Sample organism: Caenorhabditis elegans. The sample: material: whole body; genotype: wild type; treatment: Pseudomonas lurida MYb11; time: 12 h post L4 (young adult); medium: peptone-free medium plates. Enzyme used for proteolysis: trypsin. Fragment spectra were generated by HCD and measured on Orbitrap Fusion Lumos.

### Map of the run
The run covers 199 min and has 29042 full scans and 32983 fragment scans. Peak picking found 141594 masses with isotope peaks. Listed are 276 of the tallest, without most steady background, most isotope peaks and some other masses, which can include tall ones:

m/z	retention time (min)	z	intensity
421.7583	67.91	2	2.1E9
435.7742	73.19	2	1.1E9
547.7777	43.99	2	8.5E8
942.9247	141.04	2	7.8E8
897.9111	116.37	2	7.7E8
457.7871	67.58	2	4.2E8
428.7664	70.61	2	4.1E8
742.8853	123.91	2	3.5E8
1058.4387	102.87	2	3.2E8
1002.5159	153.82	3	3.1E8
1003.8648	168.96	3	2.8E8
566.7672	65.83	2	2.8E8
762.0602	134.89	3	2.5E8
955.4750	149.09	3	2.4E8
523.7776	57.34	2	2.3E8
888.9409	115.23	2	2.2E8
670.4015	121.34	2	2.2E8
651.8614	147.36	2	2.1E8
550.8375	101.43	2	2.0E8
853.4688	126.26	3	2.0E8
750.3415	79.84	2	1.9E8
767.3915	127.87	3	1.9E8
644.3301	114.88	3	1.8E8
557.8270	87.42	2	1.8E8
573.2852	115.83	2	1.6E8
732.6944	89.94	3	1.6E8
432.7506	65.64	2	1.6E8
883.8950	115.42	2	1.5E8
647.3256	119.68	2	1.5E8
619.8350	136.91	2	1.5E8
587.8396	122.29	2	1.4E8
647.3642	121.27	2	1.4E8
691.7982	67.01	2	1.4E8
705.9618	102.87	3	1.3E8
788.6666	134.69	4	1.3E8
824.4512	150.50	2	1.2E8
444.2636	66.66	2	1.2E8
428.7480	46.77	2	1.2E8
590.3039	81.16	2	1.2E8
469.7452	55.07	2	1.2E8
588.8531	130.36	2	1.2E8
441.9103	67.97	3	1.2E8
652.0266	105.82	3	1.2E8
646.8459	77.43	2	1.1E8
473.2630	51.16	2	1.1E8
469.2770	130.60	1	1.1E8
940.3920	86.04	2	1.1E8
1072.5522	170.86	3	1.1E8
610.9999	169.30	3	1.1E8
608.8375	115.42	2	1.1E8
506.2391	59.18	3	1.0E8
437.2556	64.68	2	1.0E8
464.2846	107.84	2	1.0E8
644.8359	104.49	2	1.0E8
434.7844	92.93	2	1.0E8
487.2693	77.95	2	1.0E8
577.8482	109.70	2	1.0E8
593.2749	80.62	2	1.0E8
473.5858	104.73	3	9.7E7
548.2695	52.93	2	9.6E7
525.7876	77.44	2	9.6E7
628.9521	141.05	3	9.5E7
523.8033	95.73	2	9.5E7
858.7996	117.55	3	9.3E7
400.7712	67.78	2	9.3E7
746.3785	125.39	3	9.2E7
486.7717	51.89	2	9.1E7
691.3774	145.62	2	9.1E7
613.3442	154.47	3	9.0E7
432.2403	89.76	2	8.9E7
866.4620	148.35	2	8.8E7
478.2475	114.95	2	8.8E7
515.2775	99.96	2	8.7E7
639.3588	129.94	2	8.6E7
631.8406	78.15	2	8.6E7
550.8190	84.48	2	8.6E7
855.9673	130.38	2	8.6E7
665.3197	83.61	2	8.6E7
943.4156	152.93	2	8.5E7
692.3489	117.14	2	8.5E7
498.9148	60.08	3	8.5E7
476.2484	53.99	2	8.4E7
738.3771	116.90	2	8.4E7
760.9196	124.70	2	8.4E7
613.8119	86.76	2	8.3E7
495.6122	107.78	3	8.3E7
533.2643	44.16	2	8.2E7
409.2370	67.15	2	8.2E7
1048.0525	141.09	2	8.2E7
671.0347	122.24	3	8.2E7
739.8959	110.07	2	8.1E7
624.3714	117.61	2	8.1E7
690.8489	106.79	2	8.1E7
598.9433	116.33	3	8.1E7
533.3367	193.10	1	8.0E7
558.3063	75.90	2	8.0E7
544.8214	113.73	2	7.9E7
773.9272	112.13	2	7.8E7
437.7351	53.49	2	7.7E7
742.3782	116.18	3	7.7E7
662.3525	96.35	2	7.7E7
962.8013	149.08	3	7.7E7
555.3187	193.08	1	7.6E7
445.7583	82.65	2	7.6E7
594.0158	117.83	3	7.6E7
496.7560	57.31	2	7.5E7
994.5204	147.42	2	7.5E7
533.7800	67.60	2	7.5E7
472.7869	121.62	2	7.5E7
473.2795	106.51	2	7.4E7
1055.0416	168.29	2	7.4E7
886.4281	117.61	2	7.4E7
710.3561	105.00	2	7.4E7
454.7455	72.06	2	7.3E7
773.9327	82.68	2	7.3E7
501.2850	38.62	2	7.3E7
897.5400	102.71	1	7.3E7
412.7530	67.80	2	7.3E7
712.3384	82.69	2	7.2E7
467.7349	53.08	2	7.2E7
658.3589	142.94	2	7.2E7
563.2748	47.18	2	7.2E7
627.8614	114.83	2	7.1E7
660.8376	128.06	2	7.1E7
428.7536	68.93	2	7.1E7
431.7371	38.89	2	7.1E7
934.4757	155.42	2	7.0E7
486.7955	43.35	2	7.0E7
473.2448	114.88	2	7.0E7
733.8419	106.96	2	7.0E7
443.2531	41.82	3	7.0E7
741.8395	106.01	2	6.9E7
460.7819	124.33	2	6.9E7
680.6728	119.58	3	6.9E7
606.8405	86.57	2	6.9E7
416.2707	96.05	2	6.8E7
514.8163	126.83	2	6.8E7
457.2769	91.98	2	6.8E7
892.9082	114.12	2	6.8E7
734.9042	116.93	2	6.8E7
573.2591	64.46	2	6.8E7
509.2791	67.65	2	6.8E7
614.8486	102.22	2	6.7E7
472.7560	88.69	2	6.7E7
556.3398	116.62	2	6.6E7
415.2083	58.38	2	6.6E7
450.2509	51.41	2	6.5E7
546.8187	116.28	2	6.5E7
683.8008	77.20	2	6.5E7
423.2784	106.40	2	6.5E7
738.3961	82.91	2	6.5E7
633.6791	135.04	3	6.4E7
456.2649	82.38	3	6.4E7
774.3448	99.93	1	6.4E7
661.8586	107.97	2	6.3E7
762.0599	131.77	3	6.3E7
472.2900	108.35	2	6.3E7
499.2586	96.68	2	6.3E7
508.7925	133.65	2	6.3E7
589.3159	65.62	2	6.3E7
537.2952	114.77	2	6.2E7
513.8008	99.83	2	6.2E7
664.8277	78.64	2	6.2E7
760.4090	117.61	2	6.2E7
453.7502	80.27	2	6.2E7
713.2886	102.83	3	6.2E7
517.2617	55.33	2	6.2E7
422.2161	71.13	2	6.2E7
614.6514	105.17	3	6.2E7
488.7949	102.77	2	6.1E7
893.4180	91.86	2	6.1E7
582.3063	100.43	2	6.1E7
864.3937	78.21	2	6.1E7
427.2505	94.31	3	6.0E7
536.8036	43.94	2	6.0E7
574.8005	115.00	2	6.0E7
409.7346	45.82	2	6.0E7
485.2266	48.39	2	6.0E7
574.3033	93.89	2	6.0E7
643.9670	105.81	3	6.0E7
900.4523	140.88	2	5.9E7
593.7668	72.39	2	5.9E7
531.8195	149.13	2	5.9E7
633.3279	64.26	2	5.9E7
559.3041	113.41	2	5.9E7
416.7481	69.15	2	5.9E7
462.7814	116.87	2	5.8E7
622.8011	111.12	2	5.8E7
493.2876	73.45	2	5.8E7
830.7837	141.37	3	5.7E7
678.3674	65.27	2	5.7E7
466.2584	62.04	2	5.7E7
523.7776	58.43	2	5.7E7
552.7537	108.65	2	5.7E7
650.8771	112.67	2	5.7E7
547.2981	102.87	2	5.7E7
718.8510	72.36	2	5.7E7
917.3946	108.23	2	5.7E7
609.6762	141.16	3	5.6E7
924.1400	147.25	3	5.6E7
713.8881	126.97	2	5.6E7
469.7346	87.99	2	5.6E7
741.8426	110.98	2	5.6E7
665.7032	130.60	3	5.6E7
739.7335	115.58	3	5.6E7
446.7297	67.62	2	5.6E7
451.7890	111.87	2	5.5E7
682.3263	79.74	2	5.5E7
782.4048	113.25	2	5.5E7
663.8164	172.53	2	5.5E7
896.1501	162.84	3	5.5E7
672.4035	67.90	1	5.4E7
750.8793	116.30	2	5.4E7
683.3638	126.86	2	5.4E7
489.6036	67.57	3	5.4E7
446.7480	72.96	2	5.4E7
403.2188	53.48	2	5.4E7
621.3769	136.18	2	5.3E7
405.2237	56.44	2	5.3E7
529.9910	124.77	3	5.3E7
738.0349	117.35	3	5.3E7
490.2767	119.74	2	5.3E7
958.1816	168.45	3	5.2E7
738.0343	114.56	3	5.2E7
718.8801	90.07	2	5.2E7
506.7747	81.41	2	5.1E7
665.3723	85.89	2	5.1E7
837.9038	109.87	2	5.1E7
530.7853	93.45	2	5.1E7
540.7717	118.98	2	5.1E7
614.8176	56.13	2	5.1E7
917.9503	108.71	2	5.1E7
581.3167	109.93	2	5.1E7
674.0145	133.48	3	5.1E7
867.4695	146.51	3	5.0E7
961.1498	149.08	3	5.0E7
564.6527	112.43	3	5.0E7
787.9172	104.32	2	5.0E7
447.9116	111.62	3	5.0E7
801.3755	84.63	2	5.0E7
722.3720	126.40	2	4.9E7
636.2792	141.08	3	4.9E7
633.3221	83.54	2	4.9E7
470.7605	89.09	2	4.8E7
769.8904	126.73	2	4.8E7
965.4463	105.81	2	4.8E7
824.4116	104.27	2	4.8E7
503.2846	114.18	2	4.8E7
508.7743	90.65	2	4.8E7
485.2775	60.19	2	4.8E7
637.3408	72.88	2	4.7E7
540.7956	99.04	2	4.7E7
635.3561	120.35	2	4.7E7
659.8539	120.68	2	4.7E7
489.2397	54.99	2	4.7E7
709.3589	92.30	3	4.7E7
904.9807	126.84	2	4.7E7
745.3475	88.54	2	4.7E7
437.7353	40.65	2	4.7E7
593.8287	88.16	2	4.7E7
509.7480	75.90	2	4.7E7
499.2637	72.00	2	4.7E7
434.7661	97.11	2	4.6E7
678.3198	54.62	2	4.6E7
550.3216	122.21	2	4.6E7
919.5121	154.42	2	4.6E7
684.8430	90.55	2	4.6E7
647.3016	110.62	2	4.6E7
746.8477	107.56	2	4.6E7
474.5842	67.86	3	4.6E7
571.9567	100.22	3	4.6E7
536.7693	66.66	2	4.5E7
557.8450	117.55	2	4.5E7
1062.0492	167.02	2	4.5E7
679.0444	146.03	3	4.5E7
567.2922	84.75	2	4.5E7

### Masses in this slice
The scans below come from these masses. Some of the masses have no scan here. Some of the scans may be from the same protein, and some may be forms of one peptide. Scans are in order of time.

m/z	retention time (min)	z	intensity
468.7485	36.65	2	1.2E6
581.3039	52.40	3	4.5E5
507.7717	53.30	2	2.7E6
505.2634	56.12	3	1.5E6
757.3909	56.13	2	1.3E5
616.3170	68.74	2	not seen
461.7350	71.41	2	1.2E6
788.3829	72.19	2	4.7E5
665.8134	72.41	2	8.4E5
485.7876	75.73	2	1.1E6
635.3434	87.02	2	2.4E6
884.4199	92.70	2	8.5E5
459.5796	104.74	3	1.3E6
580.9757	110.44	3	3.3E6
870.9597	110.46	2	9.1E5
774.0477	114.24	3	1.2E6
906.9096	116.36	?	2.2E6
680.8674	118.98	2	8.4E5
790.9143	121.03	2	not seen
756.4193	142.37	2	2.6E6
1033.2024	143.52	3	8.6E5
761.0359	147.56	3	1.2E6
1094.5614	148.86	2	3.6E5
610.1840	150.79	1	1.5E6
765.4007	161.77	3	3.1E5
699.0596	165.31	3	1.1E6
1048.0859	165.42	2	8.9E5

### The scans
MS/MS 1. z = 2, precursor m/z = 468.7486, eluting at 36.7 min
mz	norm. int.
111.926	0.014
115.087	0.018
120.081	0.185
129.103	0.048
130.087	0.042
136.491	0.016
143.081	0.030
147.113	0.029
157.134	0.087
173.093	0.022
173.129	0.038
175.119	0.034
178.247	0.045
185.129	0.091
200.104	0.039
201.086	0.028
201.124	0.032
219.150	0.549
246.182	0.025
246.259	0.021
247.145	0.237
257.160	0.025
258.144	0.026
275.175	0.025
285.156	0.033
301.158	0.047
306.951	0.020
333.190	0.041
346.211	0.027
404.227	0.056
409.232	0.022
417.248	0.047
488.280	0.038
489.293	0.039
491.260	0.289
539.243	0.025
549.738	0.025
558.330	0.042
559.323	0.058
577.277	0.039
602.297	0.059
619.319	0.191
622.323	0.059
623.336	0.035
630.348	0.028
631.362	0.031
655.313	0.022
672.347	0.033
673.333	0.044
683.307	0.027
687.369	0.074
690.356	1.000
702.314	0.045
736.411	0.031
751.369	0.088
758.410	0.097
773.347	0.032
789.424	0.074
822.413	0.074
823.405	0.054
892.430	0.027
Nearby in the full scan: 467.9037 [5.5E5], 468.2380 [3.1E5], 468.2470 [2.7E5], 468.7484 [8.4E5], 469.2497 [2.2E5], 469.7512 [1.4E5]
Putative peptide: FVAQSATGR (confidence 0.99)
What each peak is:
| m/z | ion |
|---|---|
| 690.356 | y7 |
| 219.150 | a2 |
| 491.260 | y5 |
| 247.145 | b2 |
| 619.319 | y6 |
| 120.081 | F immonium |
| 789.424 | y8 |
| 602.297 | y6-17 |
| 404.227 | y4 |
| 301.158 | y6-18^2 |
| 673.333 | y7-17 |
| 333.190 | y3 |
| 200.104 | int. AQ |
| 175.119 | y1 |
| 672.347 | y7-18 |
| 173.093 | int. AT |

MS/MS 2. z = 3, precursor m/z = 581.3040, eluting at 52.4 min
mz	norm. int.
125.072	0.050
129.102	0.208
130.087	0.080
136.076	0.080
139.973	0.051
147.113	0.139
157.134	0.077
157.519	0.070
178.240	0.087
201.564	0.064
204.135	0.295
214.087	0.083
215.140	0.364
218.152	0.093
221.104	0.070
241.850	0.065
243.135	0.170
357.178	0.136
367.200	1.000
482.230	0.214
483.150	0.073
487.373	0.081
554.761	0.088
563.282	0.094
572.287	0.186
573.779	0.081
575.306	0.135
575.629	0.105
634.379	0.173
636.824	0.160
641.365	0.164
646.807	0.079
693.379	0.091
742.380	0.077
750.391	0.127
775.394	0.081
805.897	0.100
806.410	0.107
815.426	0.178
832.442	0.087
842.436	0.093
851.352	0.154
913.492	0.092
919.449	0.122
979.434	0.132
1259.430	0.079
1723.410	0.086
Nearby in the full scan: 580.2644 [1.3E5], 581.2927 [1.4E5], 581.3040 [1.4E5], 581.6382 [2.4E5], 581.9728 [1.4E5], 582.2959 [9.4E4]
Putative peptide: IENLKEDEHTTITAK (confidence 0.99)
What each peak is:
| m/z | ion |
|---|---|
| 215.140 | a2 |
| 129.102 | y1-18 |
| 634.379 | y6 |
| 243.135 | b2 |
| 636.824 | y11^2 |
| 147.113 | y1 |
| 357.178 | b3 |
| 575.306 | parent-18^3 |
| 750.391 | y13^2 |
| 806.410 | y14-17^2 |
| 575.629 | parent-17^3 |
| 805.897 | y14-18^2 |
| 842.436 | b7 |
| 218.152 | y2 |
| 693.379 | y12^2 |
| 554.761 | b9^2 |
| 130.087 | y1-17 |
| 646.807 | b11-18^2 |

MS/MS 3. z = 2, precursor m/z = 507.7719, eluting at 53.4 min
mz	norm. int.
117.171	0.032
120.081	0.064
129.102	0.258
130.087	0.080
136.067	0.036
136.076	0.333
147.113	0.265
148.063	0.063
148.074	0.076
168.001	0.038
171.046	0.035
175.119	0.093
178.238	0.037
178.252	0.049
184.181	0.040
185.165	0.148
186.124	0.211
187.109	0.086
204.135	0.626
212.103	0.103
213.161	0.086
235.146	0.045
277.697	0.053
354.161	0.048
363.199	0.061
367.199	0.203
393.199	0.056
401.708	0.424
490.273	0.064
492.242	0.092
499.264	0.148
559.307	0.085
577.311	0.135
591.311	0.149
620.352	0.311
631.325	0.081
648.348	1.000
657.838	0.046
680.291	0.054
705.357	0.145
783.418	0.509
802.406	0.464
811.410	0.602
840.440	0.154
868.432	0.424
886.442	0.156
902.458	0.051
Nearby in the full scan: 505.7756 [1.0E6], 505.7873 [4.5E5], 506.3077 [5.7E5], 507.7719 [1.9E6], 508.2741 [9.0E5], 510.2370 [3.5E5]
Putative peptide: RVSFSAYGK (confidence 0.99)
What each peak is:
| m/z | ion |
|---|---|
| 648.348 | b6 |
| 204.135 | y2 |
| 811.410 | b7 |
| 783.418 | a7 |
| 868.432 | b8 |
| 136.076 | Y immonium |
| 620.352 | a6 |
| 147.113 | y1 |
| 129.102 | y1-18 |
| 186.124 | y2-18 |
| 367.199 | y3 |
| 840.440 | a8 |
| 499.264 | parent-17^2 |
| 577.311 | b5 |
| 187.109 | y2-17 |
| 631.325 | b6-17 |
| 130.087 | y1-17 |
| 490.273 | b4 |
| 120.081 | F immonium |
Further peaks fit a co-eluting peptide: IVPNVETSR (2+), giving y1 175.119, b2 213.161, y3 363.199, y4 492.242, y5 591.311, y6 705.357, y7 802.406

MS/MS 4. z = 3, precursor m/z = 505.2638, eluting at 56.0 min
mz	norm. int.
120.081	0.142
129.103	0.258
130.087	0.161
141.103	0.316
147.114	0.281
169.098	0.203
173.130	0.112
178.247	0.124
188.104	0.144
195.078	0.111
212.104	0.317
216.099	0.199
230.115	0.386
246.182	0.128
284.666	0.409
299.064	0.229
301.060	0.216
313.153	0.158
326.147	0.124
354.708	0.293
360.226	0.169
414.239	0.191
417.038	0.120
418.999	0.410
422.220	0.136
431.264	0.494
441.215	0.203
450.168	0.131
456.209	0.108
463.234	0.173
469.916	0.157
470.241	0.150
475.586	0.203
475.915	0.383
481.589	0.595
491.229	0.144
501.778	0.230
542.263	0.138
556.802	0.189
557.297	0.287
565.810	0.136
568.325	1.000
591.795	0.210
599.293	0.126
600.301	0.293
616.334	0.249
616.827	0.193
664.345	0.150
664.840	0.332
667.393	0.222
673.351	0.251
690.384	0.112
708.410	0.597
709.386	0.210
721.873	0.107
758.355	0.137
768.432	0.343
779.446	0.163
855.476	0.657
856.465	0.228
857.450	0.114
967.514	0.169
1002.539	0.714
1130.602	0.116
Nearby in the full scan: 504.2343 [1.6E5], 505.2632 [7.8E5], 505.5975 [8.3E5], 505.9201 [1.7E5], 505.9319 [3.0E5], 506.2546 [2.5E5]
Putative peptide: APNTQFSTVHANVK (confidence 0.99)
What each peak is:
| m/z | ion |
|---|---|
| 568.325 | y5 |
| 1002.539 | y9 |
| 855.476 | y8 |
| 481.589 | y13^3 |
| 431.264 | y4 |
| 284.666 | y5^2 |
| 230.115 | int. TQ |
| 768.432 | y7 |
| 664.840 | y12-17^2 |
| 212.104 | int. PN |
| 141.103 | a2 |
| 557.297 | y10-17^2 |
| 147.114 | y1 |
| 129.103 | y1-18 |
| 673.351 | y12^2 |
| 616.334 | y11^2 |
| 501.778 | y9^2 |
| 667.393 | y6 |
| 441.215 | int. PNTQ |
| 169.098 | b2 |
| 216.099 | int. NT |
| 414.239 | y4-17 |
| 556.802 | y10-18^2 |
| 360.226 | y3 |
| 130.087 | y1-17 |
| 313.153 | int. PNT |
| 664.345 | y12-18^2 |
| 491.229 | int. NTQF |
| 188.104 | int. NT-28 |
| 120.081 | F immonium |
| 542.263 | b10^2 |
| 565.810 | y10^2 |
| 422.220 | int. VHAN |
| 246.182 | y2 |
| 1130.602 | y10 |
| 721.873 | y13^2 |

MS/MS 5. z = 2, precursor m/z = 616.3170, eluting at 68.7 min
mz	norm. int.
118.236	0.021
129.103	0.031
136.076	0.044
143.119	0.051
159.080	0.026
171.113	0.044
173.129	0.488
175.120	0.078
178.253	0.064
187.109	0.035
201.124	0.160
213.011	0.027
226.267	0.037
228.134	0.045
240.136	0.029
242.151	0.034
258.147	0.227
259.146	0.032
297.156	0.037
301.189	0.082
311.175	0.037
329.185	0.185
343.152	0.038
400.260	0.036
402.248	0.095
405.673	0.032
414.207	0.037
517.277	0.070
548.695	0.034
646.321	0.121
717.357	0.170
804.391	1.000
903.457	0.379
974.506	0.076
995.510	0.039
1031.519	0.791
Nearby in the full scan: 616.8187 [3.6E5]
Putative peptide: SIGAVSAEDNIR (confidence 0.99)
What each peak is:
| m/z | ion |
|---|---|
| 804.391 | y7 |
| 1031.519 | y10 |
| 173.129 | a2 |
| 903.457 | y8 |
| 258.147 | b3 |
| 329.185 | b4 |
| 717.357 | y6 |
| 201.124 | b2 |
| 646.321 | y5 |
| 402.248 | y3 |
| 301.189 | a4 |
| 175.120 | y1 |
| 974.506 | y9 |
| 517.277 | y4 |
| 143.119 | int. IG-28 |
| 228.134 | int. NI |
| 171.113 | int. IG |
| 311.175 | b4-18 |
| 187.109 | int. VS |
| 242.151 | int. IGA |
| 240.136 | b3-18 |

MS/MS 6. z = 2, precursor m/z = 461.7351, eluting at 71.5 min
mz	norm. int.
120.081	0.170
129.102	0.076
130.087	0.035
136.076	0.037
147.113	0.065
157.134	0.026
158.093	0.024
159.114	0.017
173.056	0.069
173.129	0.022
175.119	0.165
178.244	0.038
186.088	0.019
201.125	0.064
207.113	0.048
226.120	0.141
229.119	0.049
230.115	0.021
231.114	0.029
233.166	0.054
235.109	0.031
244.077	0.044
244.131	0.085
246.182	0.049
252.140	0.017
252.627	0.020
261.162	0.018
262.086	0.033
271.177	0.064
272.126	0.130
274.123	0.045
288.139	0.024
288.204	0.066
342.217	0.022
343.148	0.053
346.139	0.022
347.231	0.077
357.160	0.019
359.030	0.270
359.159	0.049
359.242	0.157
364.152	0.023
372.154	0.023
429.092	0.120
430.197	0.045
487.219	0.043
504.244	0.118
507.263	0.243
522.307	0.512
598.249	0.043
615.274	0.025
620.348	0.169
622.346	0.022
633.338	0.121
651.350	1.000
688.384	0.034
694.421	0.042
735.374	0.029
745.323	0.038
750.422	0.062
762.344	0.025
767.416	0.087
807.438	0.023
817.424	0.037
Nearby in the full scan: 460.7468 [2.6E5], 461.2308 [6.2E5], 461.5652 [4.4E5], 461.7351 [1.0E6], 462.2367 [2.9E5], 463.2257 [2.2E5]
Putative peptide: DGVEYAIR (confidence 0.99)
What each peak is:
| m/z | ion |
|---|---|
| 651.350 | y5 |
| 522.307 | y4 |
| 175.119 | y1 |
| 359.242 | y3 |
| 272.126 | b3 |
| 633.338 | y5-18 |
| 244.131 | a3 |
| 173.056 | b2 |
| 288.204 | y2 |
| 271.177 | y2-17 |
| 201.125 | int. VE-28 |
| 750.422 | y6 |
| 229.119 | int. VE |
| 207.113 | int. YA-28 |
| 136.076 | Y immonium |
| 235.109 | int. YA |
| 158.093 | y1-17 |
| 364.152 | int. EYA |
| 807.438 | y7 |
| 342.217 | y3-17 |
| 346.139 | int. EYA-18 |
Further peaks fit a co-eluting peptide: DKDAGQFIC[Carbamidomethyl]TVK (3+), giving y1 147.113, y2 246.182, y3 347.231, b3 359.159, b4 430.197, b5 487.219, y4 507.263, b6 615.274, y5 620.348, b7 762.344, y6 767.416

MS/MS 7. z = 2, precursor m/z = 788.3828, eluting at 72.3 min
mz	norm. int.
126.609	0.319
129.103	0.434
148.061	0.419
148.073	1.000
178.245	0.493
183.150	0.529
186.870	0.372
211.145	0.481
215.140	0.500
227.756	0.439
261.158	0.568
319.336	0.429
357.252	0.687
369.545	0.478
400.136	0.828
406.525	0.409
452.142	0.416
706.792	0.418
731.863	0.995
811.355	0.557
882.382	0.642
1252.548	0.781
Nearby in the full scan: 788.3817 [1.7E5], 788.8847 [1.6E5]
Putative peptide: IPINQQAC[Carbamidomethyl]QFDNK (confidence 0.90)
What each peak is:
| m/z | ion |
|---|---|
| 1252.548 | y10 |
| 882.382 | y7 |
| 261.158 | y2 |
| 811.355 | y6 |
| 183.150 | a2 |
| 211.145 | b2 |
| 129.103 | y1-18 |

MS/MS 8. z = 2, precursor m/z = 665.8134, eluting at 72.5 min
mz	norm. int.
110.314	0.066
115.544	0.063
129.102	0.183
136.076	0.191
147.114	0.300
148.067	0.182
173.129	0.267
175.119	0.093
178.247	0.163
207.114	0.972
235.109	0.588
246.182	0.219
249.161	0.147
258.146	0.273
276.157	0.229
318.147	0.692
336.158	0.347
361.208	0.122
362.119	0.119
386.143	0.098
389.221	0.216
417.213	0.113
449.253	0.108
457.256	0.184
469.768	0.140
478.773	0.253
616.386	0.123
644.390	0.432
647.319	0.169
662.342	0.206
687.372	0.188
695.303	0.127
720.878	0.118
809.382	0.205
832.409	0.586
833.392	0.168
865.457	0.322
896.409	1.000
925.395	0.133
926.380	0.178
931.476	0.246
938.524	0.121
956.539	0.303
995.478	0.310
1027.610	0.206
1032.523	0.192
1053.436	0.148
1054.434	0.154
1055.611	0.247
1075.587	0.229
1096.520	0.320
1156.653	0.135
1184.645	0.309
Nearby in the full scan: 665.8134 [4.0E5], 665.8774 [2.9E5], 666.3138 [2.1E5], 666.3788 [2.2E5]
Putative peptide: SFTVSM[Oxidation]TAEDVK (confidence 0.99)
What each peak is:
| m/z | ion |
|---|---|
| 896.409 | y8 |
| 207.114 | a2 |
| 318.147 | b3-18 |
| 235.109 | b2 |
| 832.409 | y8-64 |
| 336.158 | b3 |
| 1096.520 | y10 |
| 995.478 | y9 |
| 147.114 | y1 |
| 931.476 | y9-64 |
| 246.182 | y2 |
| 662.342 | y6 |
| 809.382 | y7 |
| 1032.523 | y10-64 |
| 129.102 | y1-18 |
| 361.208 | y3 |
| 417.213 | b4-18 |

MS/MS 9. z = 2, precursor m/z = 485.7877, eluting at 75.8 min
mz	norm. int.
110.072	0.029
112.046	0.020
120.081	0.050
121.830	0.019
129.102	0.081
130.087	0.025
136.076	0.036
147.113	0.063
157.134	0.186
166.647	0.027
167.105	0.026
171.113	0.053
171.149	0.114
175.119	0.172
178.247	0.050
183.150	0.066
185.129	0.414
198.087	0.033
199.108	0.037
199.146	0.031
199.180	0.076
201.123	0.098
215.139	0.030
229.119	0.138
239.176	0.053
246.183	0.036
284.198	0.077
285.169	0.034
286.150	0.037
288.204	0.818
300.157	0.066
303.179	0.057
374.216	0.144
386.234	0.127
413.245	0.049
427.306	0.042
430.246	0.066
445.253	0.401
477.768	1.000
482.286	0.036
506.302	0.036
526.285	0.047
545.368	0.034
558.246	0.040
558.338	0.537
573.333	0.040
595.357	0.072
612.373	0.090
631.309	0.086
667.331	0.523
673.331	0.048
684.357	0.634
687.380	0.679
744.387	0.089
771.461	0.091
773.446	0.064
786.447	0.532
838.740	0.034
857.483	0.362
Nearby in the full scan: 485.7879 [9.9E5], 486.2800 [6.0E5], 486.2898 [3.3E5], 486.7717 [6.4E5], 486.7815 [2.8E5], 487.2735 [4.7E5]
Putative peptide: IAVEIAAGAR (confidence 0.99)
What each peak is:
| m/z | ion |
|---|---|
| 687.380 | y7 |
| 558.338 | y6 |
| 786.447 | y8 |
| 185.129 | b2 |
| 445.253 | y5 |
| 857.483 | y9 |
| 157.134 | a2 |
| 175.119 | y1 |
| 374.216 | y4 |
| 229.119 | int. VE |
| 201.123 | int. VE-28 |
| 284.198 | b3 |
| 300.157 | int. AVE |
| 303.179 | y3 |
| 171.113 | int. AV |
| 413.245 | b4 |
| 286.150 | y3-17 |
| 285.169 | y3-18 |

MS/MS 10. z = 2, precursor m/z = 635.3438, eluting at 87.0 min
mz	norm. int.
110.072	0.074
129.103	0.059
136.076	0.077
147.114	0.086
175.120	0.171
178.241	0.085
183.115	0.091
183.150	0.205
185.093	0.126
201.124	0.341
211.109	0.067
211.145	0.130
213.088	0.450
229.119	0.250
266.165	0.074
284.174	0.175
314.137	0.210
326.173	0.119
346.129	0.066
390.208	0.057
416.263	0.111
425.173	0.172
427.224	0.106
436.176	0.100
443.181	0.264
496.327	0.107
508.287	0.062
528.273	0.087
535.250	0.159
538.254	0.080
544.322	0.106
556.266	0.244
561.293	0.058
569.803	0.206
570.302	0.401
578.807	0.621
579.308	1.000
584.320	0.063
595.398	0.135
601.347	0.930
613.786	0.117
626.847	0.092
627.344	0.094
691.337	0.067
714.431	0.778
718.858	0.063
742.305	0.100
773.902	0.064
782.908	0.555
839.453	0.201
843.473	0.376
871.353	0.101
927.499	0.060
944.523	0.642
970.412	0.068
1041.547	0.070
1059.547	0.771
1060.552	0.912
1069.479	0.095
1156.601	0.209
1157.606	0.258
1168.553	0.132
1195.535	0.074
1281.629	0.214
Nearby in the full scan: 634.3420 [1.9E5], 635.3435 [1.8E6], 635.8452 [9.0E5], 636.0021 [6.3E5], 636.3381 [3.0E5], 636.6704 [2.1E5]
Putative peptide: LPDTELGQQIR (confidence 0.99)
What each peak is:
| m/z | ion |
|---|---|
| 601.347 | y5 |
| 1060.552 | y9 isotope |
| 714.431 | y6 |
| 1059.547 | y9 |
| 944.523 | y8 |
| 578.807 | y10^2 |
| 213.088 | int. PD |
| 843.473 | y7 |
| 443.181 | int. PDTE |
| 1157.606 | y10 isotope |
| 556.266 | b5 |
| 314.137 | int. PDT |
| 1156.601 | y10 |
| 569.803 | y10-18^2 |
| 183.150 | a2 |
| 175.120 | y1 |
| 211.145 | b2 |
| 185.093 | int. PD-28 |
| 326.173 | b3 |
| 416.263 | y3 |
| 544.322 | y4 |
| 427.224 | b4 |
| 528.273 | a5 |
| 538.254 | b5-18 |
| 1041.547 | y9-18 |
| 346.129 | int. DTE |
| 584.320 | y5-17 |
| 927.499 | y8-17 |

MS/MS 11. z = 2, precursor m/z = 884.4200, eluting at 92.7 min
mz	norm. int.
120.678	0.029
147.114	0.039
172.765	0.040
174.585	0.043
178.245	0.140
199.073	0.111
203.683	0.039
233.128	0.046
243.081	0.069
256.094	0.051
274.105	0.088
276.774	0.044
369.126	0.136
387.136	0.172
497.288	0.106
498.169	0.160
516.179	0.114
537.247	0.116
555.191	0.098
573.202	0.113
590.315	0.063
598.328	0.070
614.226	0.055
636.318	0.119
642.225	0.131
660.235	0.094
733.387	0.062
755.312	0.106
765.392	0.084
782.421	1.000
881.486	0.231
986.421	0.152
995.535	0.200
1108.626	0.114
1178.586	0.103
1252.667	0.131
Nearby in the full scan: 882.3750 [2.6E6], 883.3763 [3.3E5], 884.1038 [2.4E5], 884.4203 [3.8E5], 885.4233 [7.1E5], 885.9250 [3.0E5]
Putative peptide: C[Pyro-carbamidomethyl]VGSEGSLNVPSTHNVK (confidence 0.75)
What each peak is:
| m/z | ion |
|---|---|
| 782.421 | y7 |
| 881.486 | y8 |
| 995.535 | y9 |
| 387.136 | b4 |
| 498.169 | b5-18 |
| 986.421 | b10 |
| 369.126 | b4-18 |
| 642.225 | b7-18 |
| 1252.667 | y12 |
| 636.318 | int. PSTHNV |
| 537.247 | int. PSTHN |
| 1108.626 | y10 |
| 516.179 | b5 |
| 573.202 | b6 |
| 497.288 | y4 |
| 755.312 | b8-18 |
| 555.191 | b6-18 |
| 660.235 | b7 |
| 274.105 | int. GSE |
| 765.392 | y7-17 |
| 598.328 | y5 |
| 243.081 | b2 |
| 256.094 | int. GSE-18 |
| 147.114 | y1 |

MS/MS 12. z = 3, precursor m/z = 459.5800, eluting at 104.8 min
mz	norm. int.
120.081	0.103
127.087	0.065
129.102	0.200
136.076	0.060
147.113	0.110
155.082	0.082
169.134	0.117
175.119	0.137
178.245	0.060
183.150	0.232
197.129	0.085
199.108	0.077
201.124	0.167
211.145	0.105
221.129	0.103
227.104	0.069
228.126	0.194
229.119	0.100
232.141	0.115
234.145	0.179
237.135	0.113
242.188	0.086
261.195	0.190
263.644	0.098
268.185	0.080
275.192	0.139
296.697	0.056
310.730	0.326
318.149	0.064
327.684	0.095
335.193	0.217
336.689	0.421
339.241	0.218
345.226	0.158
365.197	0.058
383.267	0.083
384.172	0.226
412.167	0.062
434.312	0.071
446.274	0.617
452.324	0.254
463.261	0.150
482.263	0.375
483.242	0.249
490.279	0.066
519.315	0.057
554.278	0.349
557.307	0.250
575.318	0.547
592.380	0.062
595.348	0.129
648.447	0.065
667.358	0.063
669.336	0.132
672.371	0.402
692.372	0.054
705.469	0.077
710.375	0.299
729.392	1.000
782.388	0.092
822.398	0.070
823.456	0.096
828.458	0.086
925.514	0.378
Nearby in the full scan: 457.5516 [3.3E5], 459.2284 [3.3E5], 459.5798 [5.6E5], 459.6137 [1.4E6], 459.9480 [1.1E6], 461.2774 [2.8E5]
Putative peptide: VHM[Oxidation]VAIDIFTSK (confidence 0.99)
What each peak is:
| m/z | ion |
|---|---|
| 482.263 | y4 |
| 554.278 | b5 |
| 710.375 | y6 |
| 483.242 | b4 |
| 384.172 | b3 |
| 335.193 | y3 |
| 129.102 | y1-18 |
| 234.145 | y2 |
| 595.348 | y5 |
| 237.135 | b2 |
| 147.113 | y1 |
| 120.081 | F immonium |
| 823.456 | y7 |
| 782.388 | b7 |
| 490.279 | b5-64 |
| 318.149 | int. M[Oxidation]VA |
| 667.358 | b6 |

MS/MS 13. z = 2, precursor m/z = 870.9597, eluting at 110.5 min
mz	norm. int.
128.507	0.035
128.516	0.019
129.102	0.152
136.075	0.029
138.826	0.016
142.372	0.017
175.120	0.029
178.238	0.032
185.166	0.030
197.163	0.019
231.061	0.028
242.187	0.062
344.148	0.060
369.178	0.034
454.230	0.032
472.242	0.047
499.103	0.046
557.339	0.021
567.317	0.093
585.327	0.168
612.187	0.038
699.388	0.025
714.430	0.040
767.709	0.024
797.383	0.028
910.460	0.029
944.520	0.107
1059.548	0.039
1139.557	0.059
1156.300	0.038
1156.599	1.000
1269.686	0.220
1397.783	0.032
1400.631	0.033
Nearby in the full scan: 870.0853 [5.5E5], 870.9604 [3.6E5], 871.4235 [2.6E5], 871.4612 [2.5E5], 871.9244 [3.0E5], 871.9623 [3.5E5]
Relative to scan 10, this peptide measures about 471.23 Da heavier. The peaks in common include that scan's y1, y6, y8, y9 and y10.
Putative peptide: DDLKLPDTELGQQIR (confidence 0.99)
What each peak is:
| m/z | ion |
|---|---|
| 1156.599 | y10 |
| 1269.686 | y11 |
| 585.327 | b5 |
| 944.520 | y8 |
| 567.317 | b5-18 |
| 242.187 | int. LK |
| 344.148 | b3 |
| 472.242 | b4 |
| 714.430 | y6 |
| 1059.548 | y9 |
| 454.230 | b4-18 |
| 1397.783 | y12 |
| 175.120 | y1 |
| 231.061 | b2 |
| 699.388 | y12^2 |

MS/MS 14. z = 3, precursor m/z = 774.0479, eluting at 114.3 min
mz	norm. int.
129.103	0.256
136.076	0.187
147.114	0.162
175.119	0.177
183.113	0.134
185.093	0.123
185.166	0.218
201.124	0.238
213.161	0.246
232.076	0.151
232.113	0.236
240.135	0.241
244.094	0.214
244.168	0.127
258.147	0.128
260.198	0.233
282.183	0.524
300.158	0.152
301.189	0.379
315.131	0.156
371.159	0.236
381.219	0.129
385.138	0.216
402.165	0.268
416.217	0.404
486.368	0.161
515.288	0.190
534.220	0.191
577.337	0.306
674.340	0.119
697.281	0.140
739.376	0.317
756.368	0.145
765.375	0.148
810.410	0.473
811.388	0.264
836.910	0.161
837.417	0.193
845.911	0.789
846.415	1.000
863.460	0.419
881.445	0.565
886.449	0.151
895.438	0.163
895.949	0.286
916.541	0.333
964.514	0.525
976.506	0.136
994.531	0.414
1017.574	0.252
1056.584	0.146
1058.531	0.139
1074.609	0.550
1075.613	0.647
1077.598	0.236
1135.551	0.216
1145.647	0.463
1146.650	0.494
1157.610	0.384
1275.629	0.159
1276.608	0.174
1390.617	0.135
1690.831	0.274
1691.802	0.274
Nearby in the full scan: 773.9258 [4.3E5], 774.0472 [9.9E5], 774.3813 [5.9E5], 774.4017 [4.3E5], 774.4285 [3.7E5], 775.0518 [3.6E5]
Putative peptide: LSVAC[Carbamidomethyl]VPSGEYYLAASHVN[Deamidated]GPK (confidence 0.99)
What each peak is:
| m/z | ion |
|---|---|
| 846.415 | y16^2 isotope |
| 845.911 | y16^2 |
| 881.445 | y9 |
| 282.183 | b3-18 |
| 810.410 | y8 |
| 994.531 | y10 |
| 416.217 | y4 |
| 1157.610 | y11 |
| 301.189 | y3 |
| 739.376 | y7 |
| 1690.831 | y16 |
| 129.103 | y1-18 |
| 201.124 | b2 |
| 371.159 | int. PSGE |
| 837.417 | y16-18^2 isotope |
| 534.220 | int. PSGEY |
| 515.288 | y5 |
| 136.076 | Y immonium |
| 895.438 | y17^2 |
| 147.114 | y1 |
| 836.910 | y16-18^2 |
| 886.449 | y17-18^2 |
| 976.506 | y10-18 |
| 183.113 | b2-18 |
| 258.147 | y5^2 |
| 244.168 | y2 |

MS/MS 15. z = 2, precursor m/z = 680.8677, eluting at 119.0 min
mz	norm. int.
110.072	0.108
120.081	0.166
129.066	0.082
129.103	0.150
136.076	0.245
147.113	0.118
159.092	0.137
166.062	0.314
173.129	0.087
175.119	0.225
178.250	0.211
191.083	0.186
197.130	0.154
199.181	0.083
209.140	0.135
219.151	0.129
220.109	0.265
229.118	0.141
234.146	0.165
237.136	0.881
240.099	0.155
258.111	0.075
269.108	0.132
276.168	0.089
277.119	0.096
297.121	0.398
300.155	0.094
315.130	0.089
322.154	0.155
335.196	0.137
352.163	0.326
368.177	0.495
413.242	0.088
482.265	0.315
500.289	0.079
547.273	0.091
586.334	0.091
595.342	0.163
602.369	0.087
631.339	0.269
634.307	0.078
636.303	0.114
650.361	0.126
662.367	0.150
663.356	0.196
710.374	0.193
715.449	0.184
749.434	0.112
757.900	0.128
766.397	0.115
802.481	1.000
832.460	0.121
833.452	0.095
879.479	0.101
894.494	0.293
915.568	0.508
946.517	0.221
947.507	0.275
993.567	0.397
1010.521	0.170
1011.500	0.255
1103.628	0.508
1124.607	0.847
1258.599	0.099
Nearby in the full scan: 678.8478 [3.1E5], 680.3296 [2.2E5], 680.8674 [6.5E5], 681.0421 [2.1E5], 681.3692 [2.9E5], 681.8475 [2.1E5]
Compared with scan 12, the neutral mass is about 16.00 Da lighter. Shared peaks include scan 12's b2, y1, y2, y3, y4, y5 and y6. Shifted by that mass: that scan's b3 to 368.177, b7 to 766.397.
Putative peptide: VHMVAIDIFTSK (confidence 0.99)
What each peak is:
| m/z | ion |
|---|---|
| 237.136 | b2 |
| 1124.607 | y10 |
| 368.177 | b3 |
| 993.567 | y9 |
| 482.265 | y4 |
| 894.494 | y8 |
| 631.339 | y11^2 |
| 710.374 | y6 |
| 120.081 | F immonium |
| 234.146 | y2 |
| 595.342 | y5 |
| 129.103 | y1-18 |
| 335.196 | y3 |
| 209.140 | a2 |
| 147.113 | y1 |
| 766.397 | b7 |
| 110.072 | H immonium |
| 879.479 | b8 |
| 300.155 | int. AID |
| 413.242 | int. AIDI |

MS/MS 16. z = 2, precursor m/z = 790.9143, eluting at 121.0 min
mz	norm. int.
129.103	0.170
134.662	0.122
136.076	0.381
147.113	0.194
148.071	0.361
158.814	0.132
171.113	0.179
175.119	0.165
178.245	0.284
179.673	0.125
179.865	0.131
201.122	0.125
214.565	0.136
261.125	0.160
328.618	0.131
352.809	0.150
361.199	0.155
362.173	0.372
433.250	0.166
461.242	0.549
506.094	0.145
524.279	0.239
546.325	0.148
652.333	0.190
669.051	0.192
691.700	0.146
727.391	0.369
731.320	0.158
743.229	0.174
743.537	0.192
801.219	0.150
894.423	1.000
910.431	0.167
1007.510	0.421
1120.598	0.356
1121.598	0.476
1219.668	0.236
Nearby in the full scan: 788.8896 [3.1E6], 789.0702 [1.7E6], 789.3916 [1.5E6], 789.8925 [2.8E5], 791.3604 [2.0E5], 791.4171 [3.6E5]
Putative peptide: TPYVILPASDTFEK (confidence 0.90)
What each peak is:
| m/z | ion |
|---|---|
| 894.423 | y8 |
| 461.242 | b4 |
| 1121.598 | y10 isotope |
| 1007.510 | y9 |
| 136.076 | Y immonium |
| 362.173 | b3 |
| 1120.598 | y10 |
| 524.279 | y4 |
| 1219.668 | y11 |
| 147.113 | y1 |
| 171.113 | a2 |
| 129.103 | y1-18 |
| 433.250 | a4 |
| 261.125 | int. PY |

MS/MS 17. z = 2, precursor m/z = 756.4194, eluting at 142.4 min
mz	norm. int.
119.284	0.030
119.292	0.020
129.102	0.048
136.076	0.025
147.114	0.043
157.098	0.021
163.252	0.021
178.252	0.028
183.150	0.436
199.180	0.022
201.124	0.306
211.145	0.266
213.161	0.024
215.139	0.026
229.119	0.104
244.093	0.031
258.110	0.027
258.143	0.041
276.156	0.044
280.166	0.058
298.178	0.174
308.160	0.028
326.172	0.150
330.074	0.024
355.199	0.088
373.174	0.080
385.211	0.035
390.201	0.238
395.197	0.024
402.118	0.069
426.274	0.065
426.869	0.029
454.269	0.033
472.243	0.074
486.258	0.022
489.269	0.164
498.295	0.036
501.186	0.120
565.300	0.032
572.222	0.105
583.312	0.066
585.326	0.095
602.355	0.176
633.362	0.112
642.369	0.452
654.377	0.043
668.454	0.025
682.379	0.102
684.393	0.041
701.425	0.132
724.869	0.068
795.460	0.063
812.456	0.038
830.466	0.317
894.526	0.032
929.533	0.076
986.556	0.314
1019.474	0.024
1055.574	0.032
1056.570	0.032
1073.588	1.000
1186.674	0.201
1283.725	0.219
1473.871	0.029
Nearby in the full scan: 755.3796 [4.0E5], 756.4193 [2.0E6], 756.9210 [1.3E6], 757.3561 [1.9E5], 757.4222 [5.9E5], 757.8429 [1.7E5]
Putative peptide: DLPLSGVEVLVNEK (confidence 0.99)
What each peak is:
| m/z | ion |
|---|---|
| 1073.588 | y10 |
| 642.369 | y12^2 |
| 183.150 | int. LP-28 |
| 830.466 | y7 |
| 986.556 | y9 |
| 201.124 | a2 |
| 211.145 | int. LP |
| 390.201 | y3 |
| 1283.725 | y12 |
| 1186.674 | y11 |
| 602.355 | y5 |
| 298.178 | a3 |
| 489.269 | y4 |
| 326.172 | b3 |
| 701.425 | y6 |
| 633.362 | y12-18^2 |
| 229.119 | b2 |
| 682.379 | b7 |
| 585.326 | y5-17 |
| 355.199 | int. PLSG |
| 373.174 | y3-17 |
| 929.533 | y8 |
| 472.243 | y4-17 |
| 583.312 | b6 |
| 426.274 | int. VLVN |
| 129.102 | y1-18 |
| 276.156 | y2 |
| 147.114 | y1 |
| 684.393 | y6-17 |
| 258.143 | y2-18 |
| 812.456 | y7-18 |
| 385.211 | int. GVEV |
| 454.269 | int. PLSGV |
| 1056.570 | y10-17 |
| 565.300 | b6-18 |
| 1055.574 | y10-18 |
| 244.093 | int. NE |
| 308.160 | b3-18 |
| 213.161 | int. VL |
| 157.098 | int. GV |

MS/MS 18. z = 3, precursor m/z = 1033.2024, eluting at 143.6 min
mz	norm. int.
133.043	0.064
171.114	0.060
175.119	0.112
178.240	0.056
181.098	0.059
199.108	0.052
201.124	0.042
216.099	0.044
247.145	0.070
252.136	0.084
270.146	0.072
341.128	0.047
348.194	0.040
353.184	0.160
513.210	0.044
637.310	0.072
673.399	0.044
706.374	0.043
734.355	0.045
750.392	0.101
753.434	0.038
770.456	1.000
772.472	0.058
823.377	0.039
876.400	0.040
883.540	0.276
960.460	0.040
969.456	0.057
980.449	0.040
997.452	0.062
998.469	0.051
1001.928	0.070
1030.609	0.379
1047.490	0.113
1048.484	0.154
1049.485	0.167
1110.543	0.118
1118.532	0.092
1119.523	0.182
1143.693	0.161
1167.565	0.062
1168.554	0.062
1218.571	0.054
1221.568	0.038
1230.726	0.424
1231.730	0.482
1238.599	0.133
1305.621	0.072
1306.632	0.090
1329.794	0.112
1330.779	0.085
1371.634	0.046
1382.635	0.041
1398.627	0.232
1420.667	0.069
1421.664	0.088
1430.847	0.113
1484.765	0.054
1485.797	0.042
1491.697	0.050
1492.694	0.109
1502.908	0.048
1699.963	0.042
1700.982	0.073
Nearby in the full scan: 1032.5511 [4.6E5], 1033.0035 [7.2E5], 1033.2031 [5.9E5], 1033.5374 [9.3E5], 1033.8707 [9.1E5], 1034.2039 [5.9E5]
Putative peptide: TNANVHLSC[Carbamidomethyl]IGAC[Carbamidomethyl]PTATVSLFLPGQTLVR (confidence 0.99)
What each peak is:
| m/z | ion |
|---|---|
| 770.456 | y7 |
| 1231.730 | y11 isotope |
| 1230.726 | y11 |
| 1030.609 | y9 |
| 883.540 | y8 |
| 1398.627 | b13 |
| 1143.693 | y10 |
| 1238.599 | b12 |
| 1110.543 | b10 |
| 1430.847 | y13 |
| 175.119 | y1 |
| 1329.794 | y12 |
| 750.392 | b7 |
| 252.136 | int. PTA-18 |
| 270.146 | int. PTA |
| 637.310 | b6 |
| 133.043 | C(cam) immonium |
| 1167.565 | b11 |
| 997.452 | b9 |
| 171.114 | int. IG |
| 181.098 | int. PT-18 |
| 969.456 | b19-17^2 |
| 199.108 | int. PT |
| 673.399 | y6 |
| 216.099 | b2 |
| 201.124 | int. LS |
| 348.194 | int. SLF |
| 876.400 | b17-17^2 |
| 1221.568 | b12-17 |
| 753.434 | y7-17 |

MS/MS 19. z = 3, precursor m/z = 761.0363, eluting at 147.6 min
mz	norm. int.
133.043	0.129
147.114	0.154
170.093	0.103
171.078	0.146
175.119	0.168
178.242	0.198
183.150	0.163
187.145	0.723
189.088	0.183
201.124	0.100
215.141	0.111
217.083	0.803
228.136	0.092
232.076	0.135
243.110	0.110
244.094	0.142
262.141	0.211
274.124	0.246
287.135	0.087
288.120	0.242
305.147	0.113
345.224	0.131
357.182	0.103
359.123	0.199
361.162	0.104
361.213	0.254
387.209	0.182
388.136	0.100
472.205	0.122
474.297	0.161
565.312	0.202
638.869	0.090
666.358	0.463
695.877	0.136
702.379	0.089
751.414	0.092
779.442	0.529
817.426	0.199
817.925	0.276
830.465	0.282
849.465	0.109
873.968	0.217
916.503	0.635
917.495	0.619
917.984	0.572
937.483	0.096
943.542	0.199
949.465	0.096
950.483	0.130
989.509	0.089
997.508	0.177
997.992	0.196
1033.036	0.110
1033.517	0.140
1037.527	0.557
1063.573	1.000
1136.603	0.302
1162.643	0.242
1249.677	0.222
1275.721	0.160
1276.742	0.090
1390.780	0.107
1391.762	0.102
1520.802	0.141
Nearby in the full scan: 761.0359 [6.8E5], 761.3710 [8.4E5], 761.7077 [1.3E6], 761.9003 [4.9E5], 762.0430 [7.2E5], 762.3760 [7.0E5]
Putative peptide: TDAC[Carbamidomethyl]SLNEDLVFHLTGFSVR (confidence 0.99)
What each peak is:
| m/z | ion |
|---|---|
| 1063.573 | y9 |
| 217.083 | b2 |
| 187.145 | int. LT-28 |
| 916.503 | y8 |
| 779.442 | y7 |
| 666.358 | y6 |
| 817.925 | y14^2 isotope |
| 288.120 | b3 |
| 1162.643 | y10 |
| 873.968 | y15^2 |
| 565.312 | y5 |
| 817.426 | y14^2 |
| 359.123 | int. NED |
| 189.088 | a2 |
| 997.508 | y17^2 |
| 175.119 | y1 |
| 1275.721 | y11 |
| 244.094 | int. NE |
| 695.877 | y12^2 |
| 232.076 | int. AC[Carbamidomethyl] |
| 133.043 | C(cam) immonium |
| 472.205 | int. LNED |
| 215.141 | int. LT |
| 201.124 | int. SL |
| 228.136 | int. LN |

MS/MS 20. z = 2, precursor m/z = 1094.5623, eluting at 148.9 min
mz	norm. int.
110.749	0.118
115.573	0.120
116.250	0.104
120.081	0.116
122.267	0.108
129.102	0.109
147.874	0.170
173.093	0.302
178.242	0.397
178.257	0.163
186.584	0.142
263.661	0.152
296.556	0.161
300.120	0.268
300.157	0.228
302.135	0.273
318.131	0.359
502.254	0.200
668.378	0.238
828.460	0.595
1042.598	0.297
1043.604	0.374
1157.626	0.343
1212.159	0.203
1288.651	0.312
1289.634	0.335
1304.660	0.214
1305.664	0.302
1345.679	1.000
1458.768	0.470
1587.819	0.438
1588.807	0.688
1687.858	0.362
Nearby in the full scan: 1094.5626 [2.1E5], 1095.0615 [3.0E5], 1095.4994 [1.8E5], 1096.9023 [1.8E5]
Putative peptide: TTDIAVEIGMDTLPEIQSVR (confidence 0.90)
What each peak is:
| m/z | ion |
|---|---|
| 1345.679 | y12 |
| 828.460 | y7 |
| 1458.768 | y13 |
| 1587.819 | y14 |
| 1043.604 | y9 isotope |
| 318.131 | b3 |
| 1157.626 | y10 |
| 1288.651 | y11 |
| 1042.598 | y9 |
| 300.120 | b3-18 |
| 300.157 | int. DIA |
| 502.254 | b5 |

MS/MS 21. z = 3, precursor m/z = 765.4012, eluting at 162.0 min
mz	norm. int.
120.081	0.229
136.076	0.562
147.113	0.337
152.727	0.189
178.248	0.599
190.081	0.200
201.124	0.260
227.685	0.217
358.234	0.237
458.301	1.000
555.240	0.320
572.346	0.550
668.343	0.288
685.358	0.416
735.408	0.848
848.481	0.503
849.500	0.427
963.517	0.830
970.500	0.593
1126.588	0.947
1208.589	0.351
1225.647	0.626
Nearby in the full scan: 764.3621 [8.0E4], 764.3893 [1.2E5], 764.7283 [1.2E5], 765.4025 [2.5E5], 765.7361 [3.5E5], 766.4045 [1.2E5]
Putative peptide: NTIENIGVEVVYDLYNPTIK (confidence 0.99)
What each peak is:
| m/z | ion |
|---|---|
| 458.301 | y4 |
| 1126.588 | y9 |
| 735.408 | y6 |
| 963.517 | y8 |
| 1225.647 | y10 |
| 970.500 | b9 |
| 136.076 | Y immonium |
| 572.346 | y5 |
| 848.481 | y7 |
| 685.358 | b6 |
| 147.113 | y1 |
| 555.240 | b5-17 |
| 668.343 | b6-17 |

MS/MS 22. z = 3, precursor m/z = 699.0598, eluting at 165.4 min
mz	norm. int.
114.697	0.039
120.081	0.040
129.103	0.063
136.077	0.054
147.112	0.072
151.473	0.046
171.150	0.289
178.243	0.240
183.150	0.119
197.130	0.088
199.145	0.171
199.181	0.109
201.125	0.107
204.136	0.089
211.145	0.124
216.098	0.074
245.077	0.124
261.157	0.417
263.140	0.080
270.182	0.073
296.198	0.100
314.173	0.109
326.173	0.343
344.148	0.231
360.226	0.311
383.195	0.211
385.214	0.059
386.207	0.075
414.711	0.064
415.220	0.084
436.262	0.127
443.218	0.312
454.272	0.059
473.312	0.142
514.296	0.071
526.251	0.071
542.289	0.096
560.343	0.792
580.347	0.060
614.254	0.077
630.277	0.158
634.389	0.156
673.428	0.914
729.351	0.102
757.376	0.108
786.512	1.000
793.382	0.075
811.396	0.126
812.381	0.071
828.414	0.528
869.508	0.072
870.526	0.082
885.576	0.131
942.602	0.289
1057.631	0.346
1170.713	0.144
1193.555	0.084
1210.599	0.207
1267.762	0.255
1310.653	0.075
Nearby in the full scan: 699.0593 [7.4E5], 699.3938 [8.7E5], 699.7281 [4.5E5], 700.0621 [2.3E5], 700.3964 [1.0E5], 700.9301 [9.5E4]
Putative peptide: VVDEVTNAPLDGVLLSLVGGK (confidence 0.99)
What each peak is:
| m/z | ion |
|---|---|
| 786.512 | y8 |
| 673.428 | y7 |
| 560.343 | y6 |
| 828.414 | b8 |
| 261.157 | y3 |
| 1057.631 | y11 |
| 326.173 | int. PLD |
| 443.218 | b4 |
| 360.226 | y4 |
| 171.150 | a2 |
| 942.602 | y10 |
| 1267.762 | y13 |
| 344.148 | int. VDE |
| 383.195 | int. PLDG |
| 1210.599 | b12 |
| 199.145 | b2 |
| 634.389 | y13^2 |
| 1170.713 | y12 |
| 473.312 | y5 |
| 885.576 | y9 |
| 811.396 | b8-17 |
| 245.077 | int. DE |
| 211.145 | int. PL |
| 183.150 | int. PL-28 |
| 314.173 | b3 |
| 757.376 | b7 |
| 201.125 | int. VT |
| 542.289 | b5 |
| 204.136 | y2 |
| 415.220 | a4 |
| 386.207 | int. VTNA |
| 216.098 | int. TN |
| 270.182 | int. GVL |
| 147.112 | y1 |
| 129.103 | y1-18 |

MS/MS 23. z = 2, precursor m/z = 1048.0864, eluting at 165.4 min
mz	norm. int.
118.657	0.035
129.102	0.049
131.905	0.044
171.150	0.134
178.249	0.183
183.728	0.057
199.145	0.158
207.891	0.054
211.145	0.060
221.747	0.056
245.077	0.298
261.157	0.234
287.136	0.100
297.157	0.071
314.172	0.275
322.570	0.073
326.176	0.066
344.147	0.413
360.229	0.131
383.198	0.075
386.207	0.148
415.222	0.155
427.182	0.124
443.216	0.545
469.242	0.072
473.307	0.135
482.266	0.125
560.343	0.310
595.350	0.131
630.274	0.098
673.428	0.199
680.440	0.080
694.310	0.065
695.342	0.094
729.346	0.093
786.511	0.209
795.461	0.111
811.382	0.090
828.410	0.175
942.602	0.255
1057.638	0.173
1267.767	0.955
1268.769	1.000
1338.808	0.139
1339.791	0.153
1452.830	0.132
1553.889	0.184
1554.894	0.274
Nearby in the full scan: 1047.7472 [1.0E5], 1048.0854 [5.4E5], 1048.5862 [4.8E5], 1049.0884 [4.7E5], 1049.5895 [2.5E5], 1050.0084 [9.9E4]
Same neutral mass as scan 22, in a different charge state and at about the same time. The peaks in common include that scan's y4, y5, y6, y7, y8, y10, y11 and y13.
Putative peptide: VVDEVTNAPLDGVLLSLVGGK (confidence 0.99)
What each peak is:
| m/z | ion |
|---|---|
| 1268.769 | y13 isotope |
| 1267.767 | y13 |
| 443.216 | b4 |
| 344.147 | int. VDE |
| 560.343 | y6 |
| 245.077 | int. DE |
| 314.172 | b3 |
| 1554.894 | y16 isotope |
| 942.602 | y10 |
| 261.157 | y3 |
| 786.511 | y8 |
| 673.428 | y7 |
| 1553.889 | y16 |
| 828.410 | b8 |
| 1057.638 | y11 |
| 199.145 | b2 |
| 415.222 | a4 |
| 386.207 | int. VTNA |
| 1338.808 | y14 |
| 473.307 | y5 |
| 171.150 | a2 |
| 595.350 | int. PLDGVL |
| 360.229 | y4 |
| 482.266 | int. PLDGV |
| 287.136 | int. TNA |
| 811.382 | b8-17 |
| 211.145 | int. PL |
| 129.102 | y1-18 |

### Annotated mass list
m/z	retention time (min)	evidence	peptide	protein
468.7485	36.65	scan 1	FVAQSATGR	nra-4
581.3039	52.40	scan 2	IENLKEDEHTTITAK	nra-4
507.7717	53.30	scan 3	RVSFSAYGK	nra-4
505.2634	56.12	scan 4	APNTQFSTVHANVK	nra-4
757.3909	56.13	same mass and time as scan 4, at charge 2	APNTQFSTVHANVK	nra-4
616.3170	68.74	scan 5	SIGAVSAEDNIR	mif-2
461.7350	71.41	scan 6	DGVEYAIR	nra-4
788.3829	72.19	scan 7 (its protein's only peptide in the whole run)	IPINQQAC[Carbamidomethyl]QFDNK	mig-14 (rests on one peptide)
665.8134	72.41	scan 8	SFTVSM[Oxidation]TAEDVK	nra-4
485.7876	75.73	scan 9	IAVEIAAGAR	mif-2
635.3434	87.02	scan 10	LPDTELGQQIR	iff-2
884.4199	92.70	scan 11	C[Pyro-carbamidomethyl]VGSEGSLNVPSTHNVK (uncertain)	nra-4, if the peptide is right
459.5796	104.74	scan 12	VHM[Oxidation]VAIDIFTSK	iff-2
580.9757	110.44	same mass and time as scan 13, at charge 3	DDLKLPDTELGQQIR	iff-2
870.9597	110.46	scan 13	DDLKLPDTELGQQIR	iff-2
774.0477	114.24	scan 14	LSVAC[Carbamidomethyl]VPSGEYYLAASHVN[Deamidated]GPK	nra-4
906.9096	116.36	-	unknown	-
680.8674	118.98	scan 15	VHMVAIDIFTSK	iff-2
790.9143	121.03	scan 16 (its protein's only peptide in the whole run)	TPYVILPASDTFEK	pnk-1 (rests on one peptide)
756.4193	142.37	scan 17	DLPLSGVEVLVNEK	nra-4
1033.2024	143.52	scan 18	TNANVHLSC[Carbamidomethyl]IGAC[Carbamidomethyl]PTATVSLFLPGQTLVR	nra-4
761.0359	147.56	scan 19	TDAC[Carbamidomethyl]SLNEDLVFHLTGFSVR	nra-4
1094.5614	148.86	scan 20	TTDIAVEIGMDTLPEIQSVR	nra-4
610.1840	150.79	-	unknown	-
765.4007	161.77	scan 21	NTIENIGVEVVYDLYNPTIK	mrpl-19
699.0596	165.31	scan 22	VVDEVTNAPLDGVLLSLVGGK	nra-4
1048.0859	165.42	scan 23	VVDEVTNAPLDGVLLSLVGGK	nra-4

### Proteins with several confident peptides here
- Scans 1, 2, 3, 4, 6, 8, 14, 17, 18, 19, 20, 22 and 23: 12 peptides of Nicotinic receptor-associated protein 4 (nra-4, H2KYE0). These scans cover residues 99-118, 258-279, 301-309, 316-329, 342-370, 466-494, 794-814, 876-884, 951-962, 974-993 and 1024-1031 of its 1123 residues. Scan 11 may belong here too.
- Scans 5 and 9: 2 peptides of MIF-like protein mif-2 (mif-2, Q18785). These scans cover residues 38-47 and 64-75 of its 120 residues.
- Scans 10, 12, 13 and 15: 3 peptides of Eukaryotic translation initiation factor 5A-2 (iff-2, Q20751). These scans cover residues 60-71 and 115-129 of its 161 residues.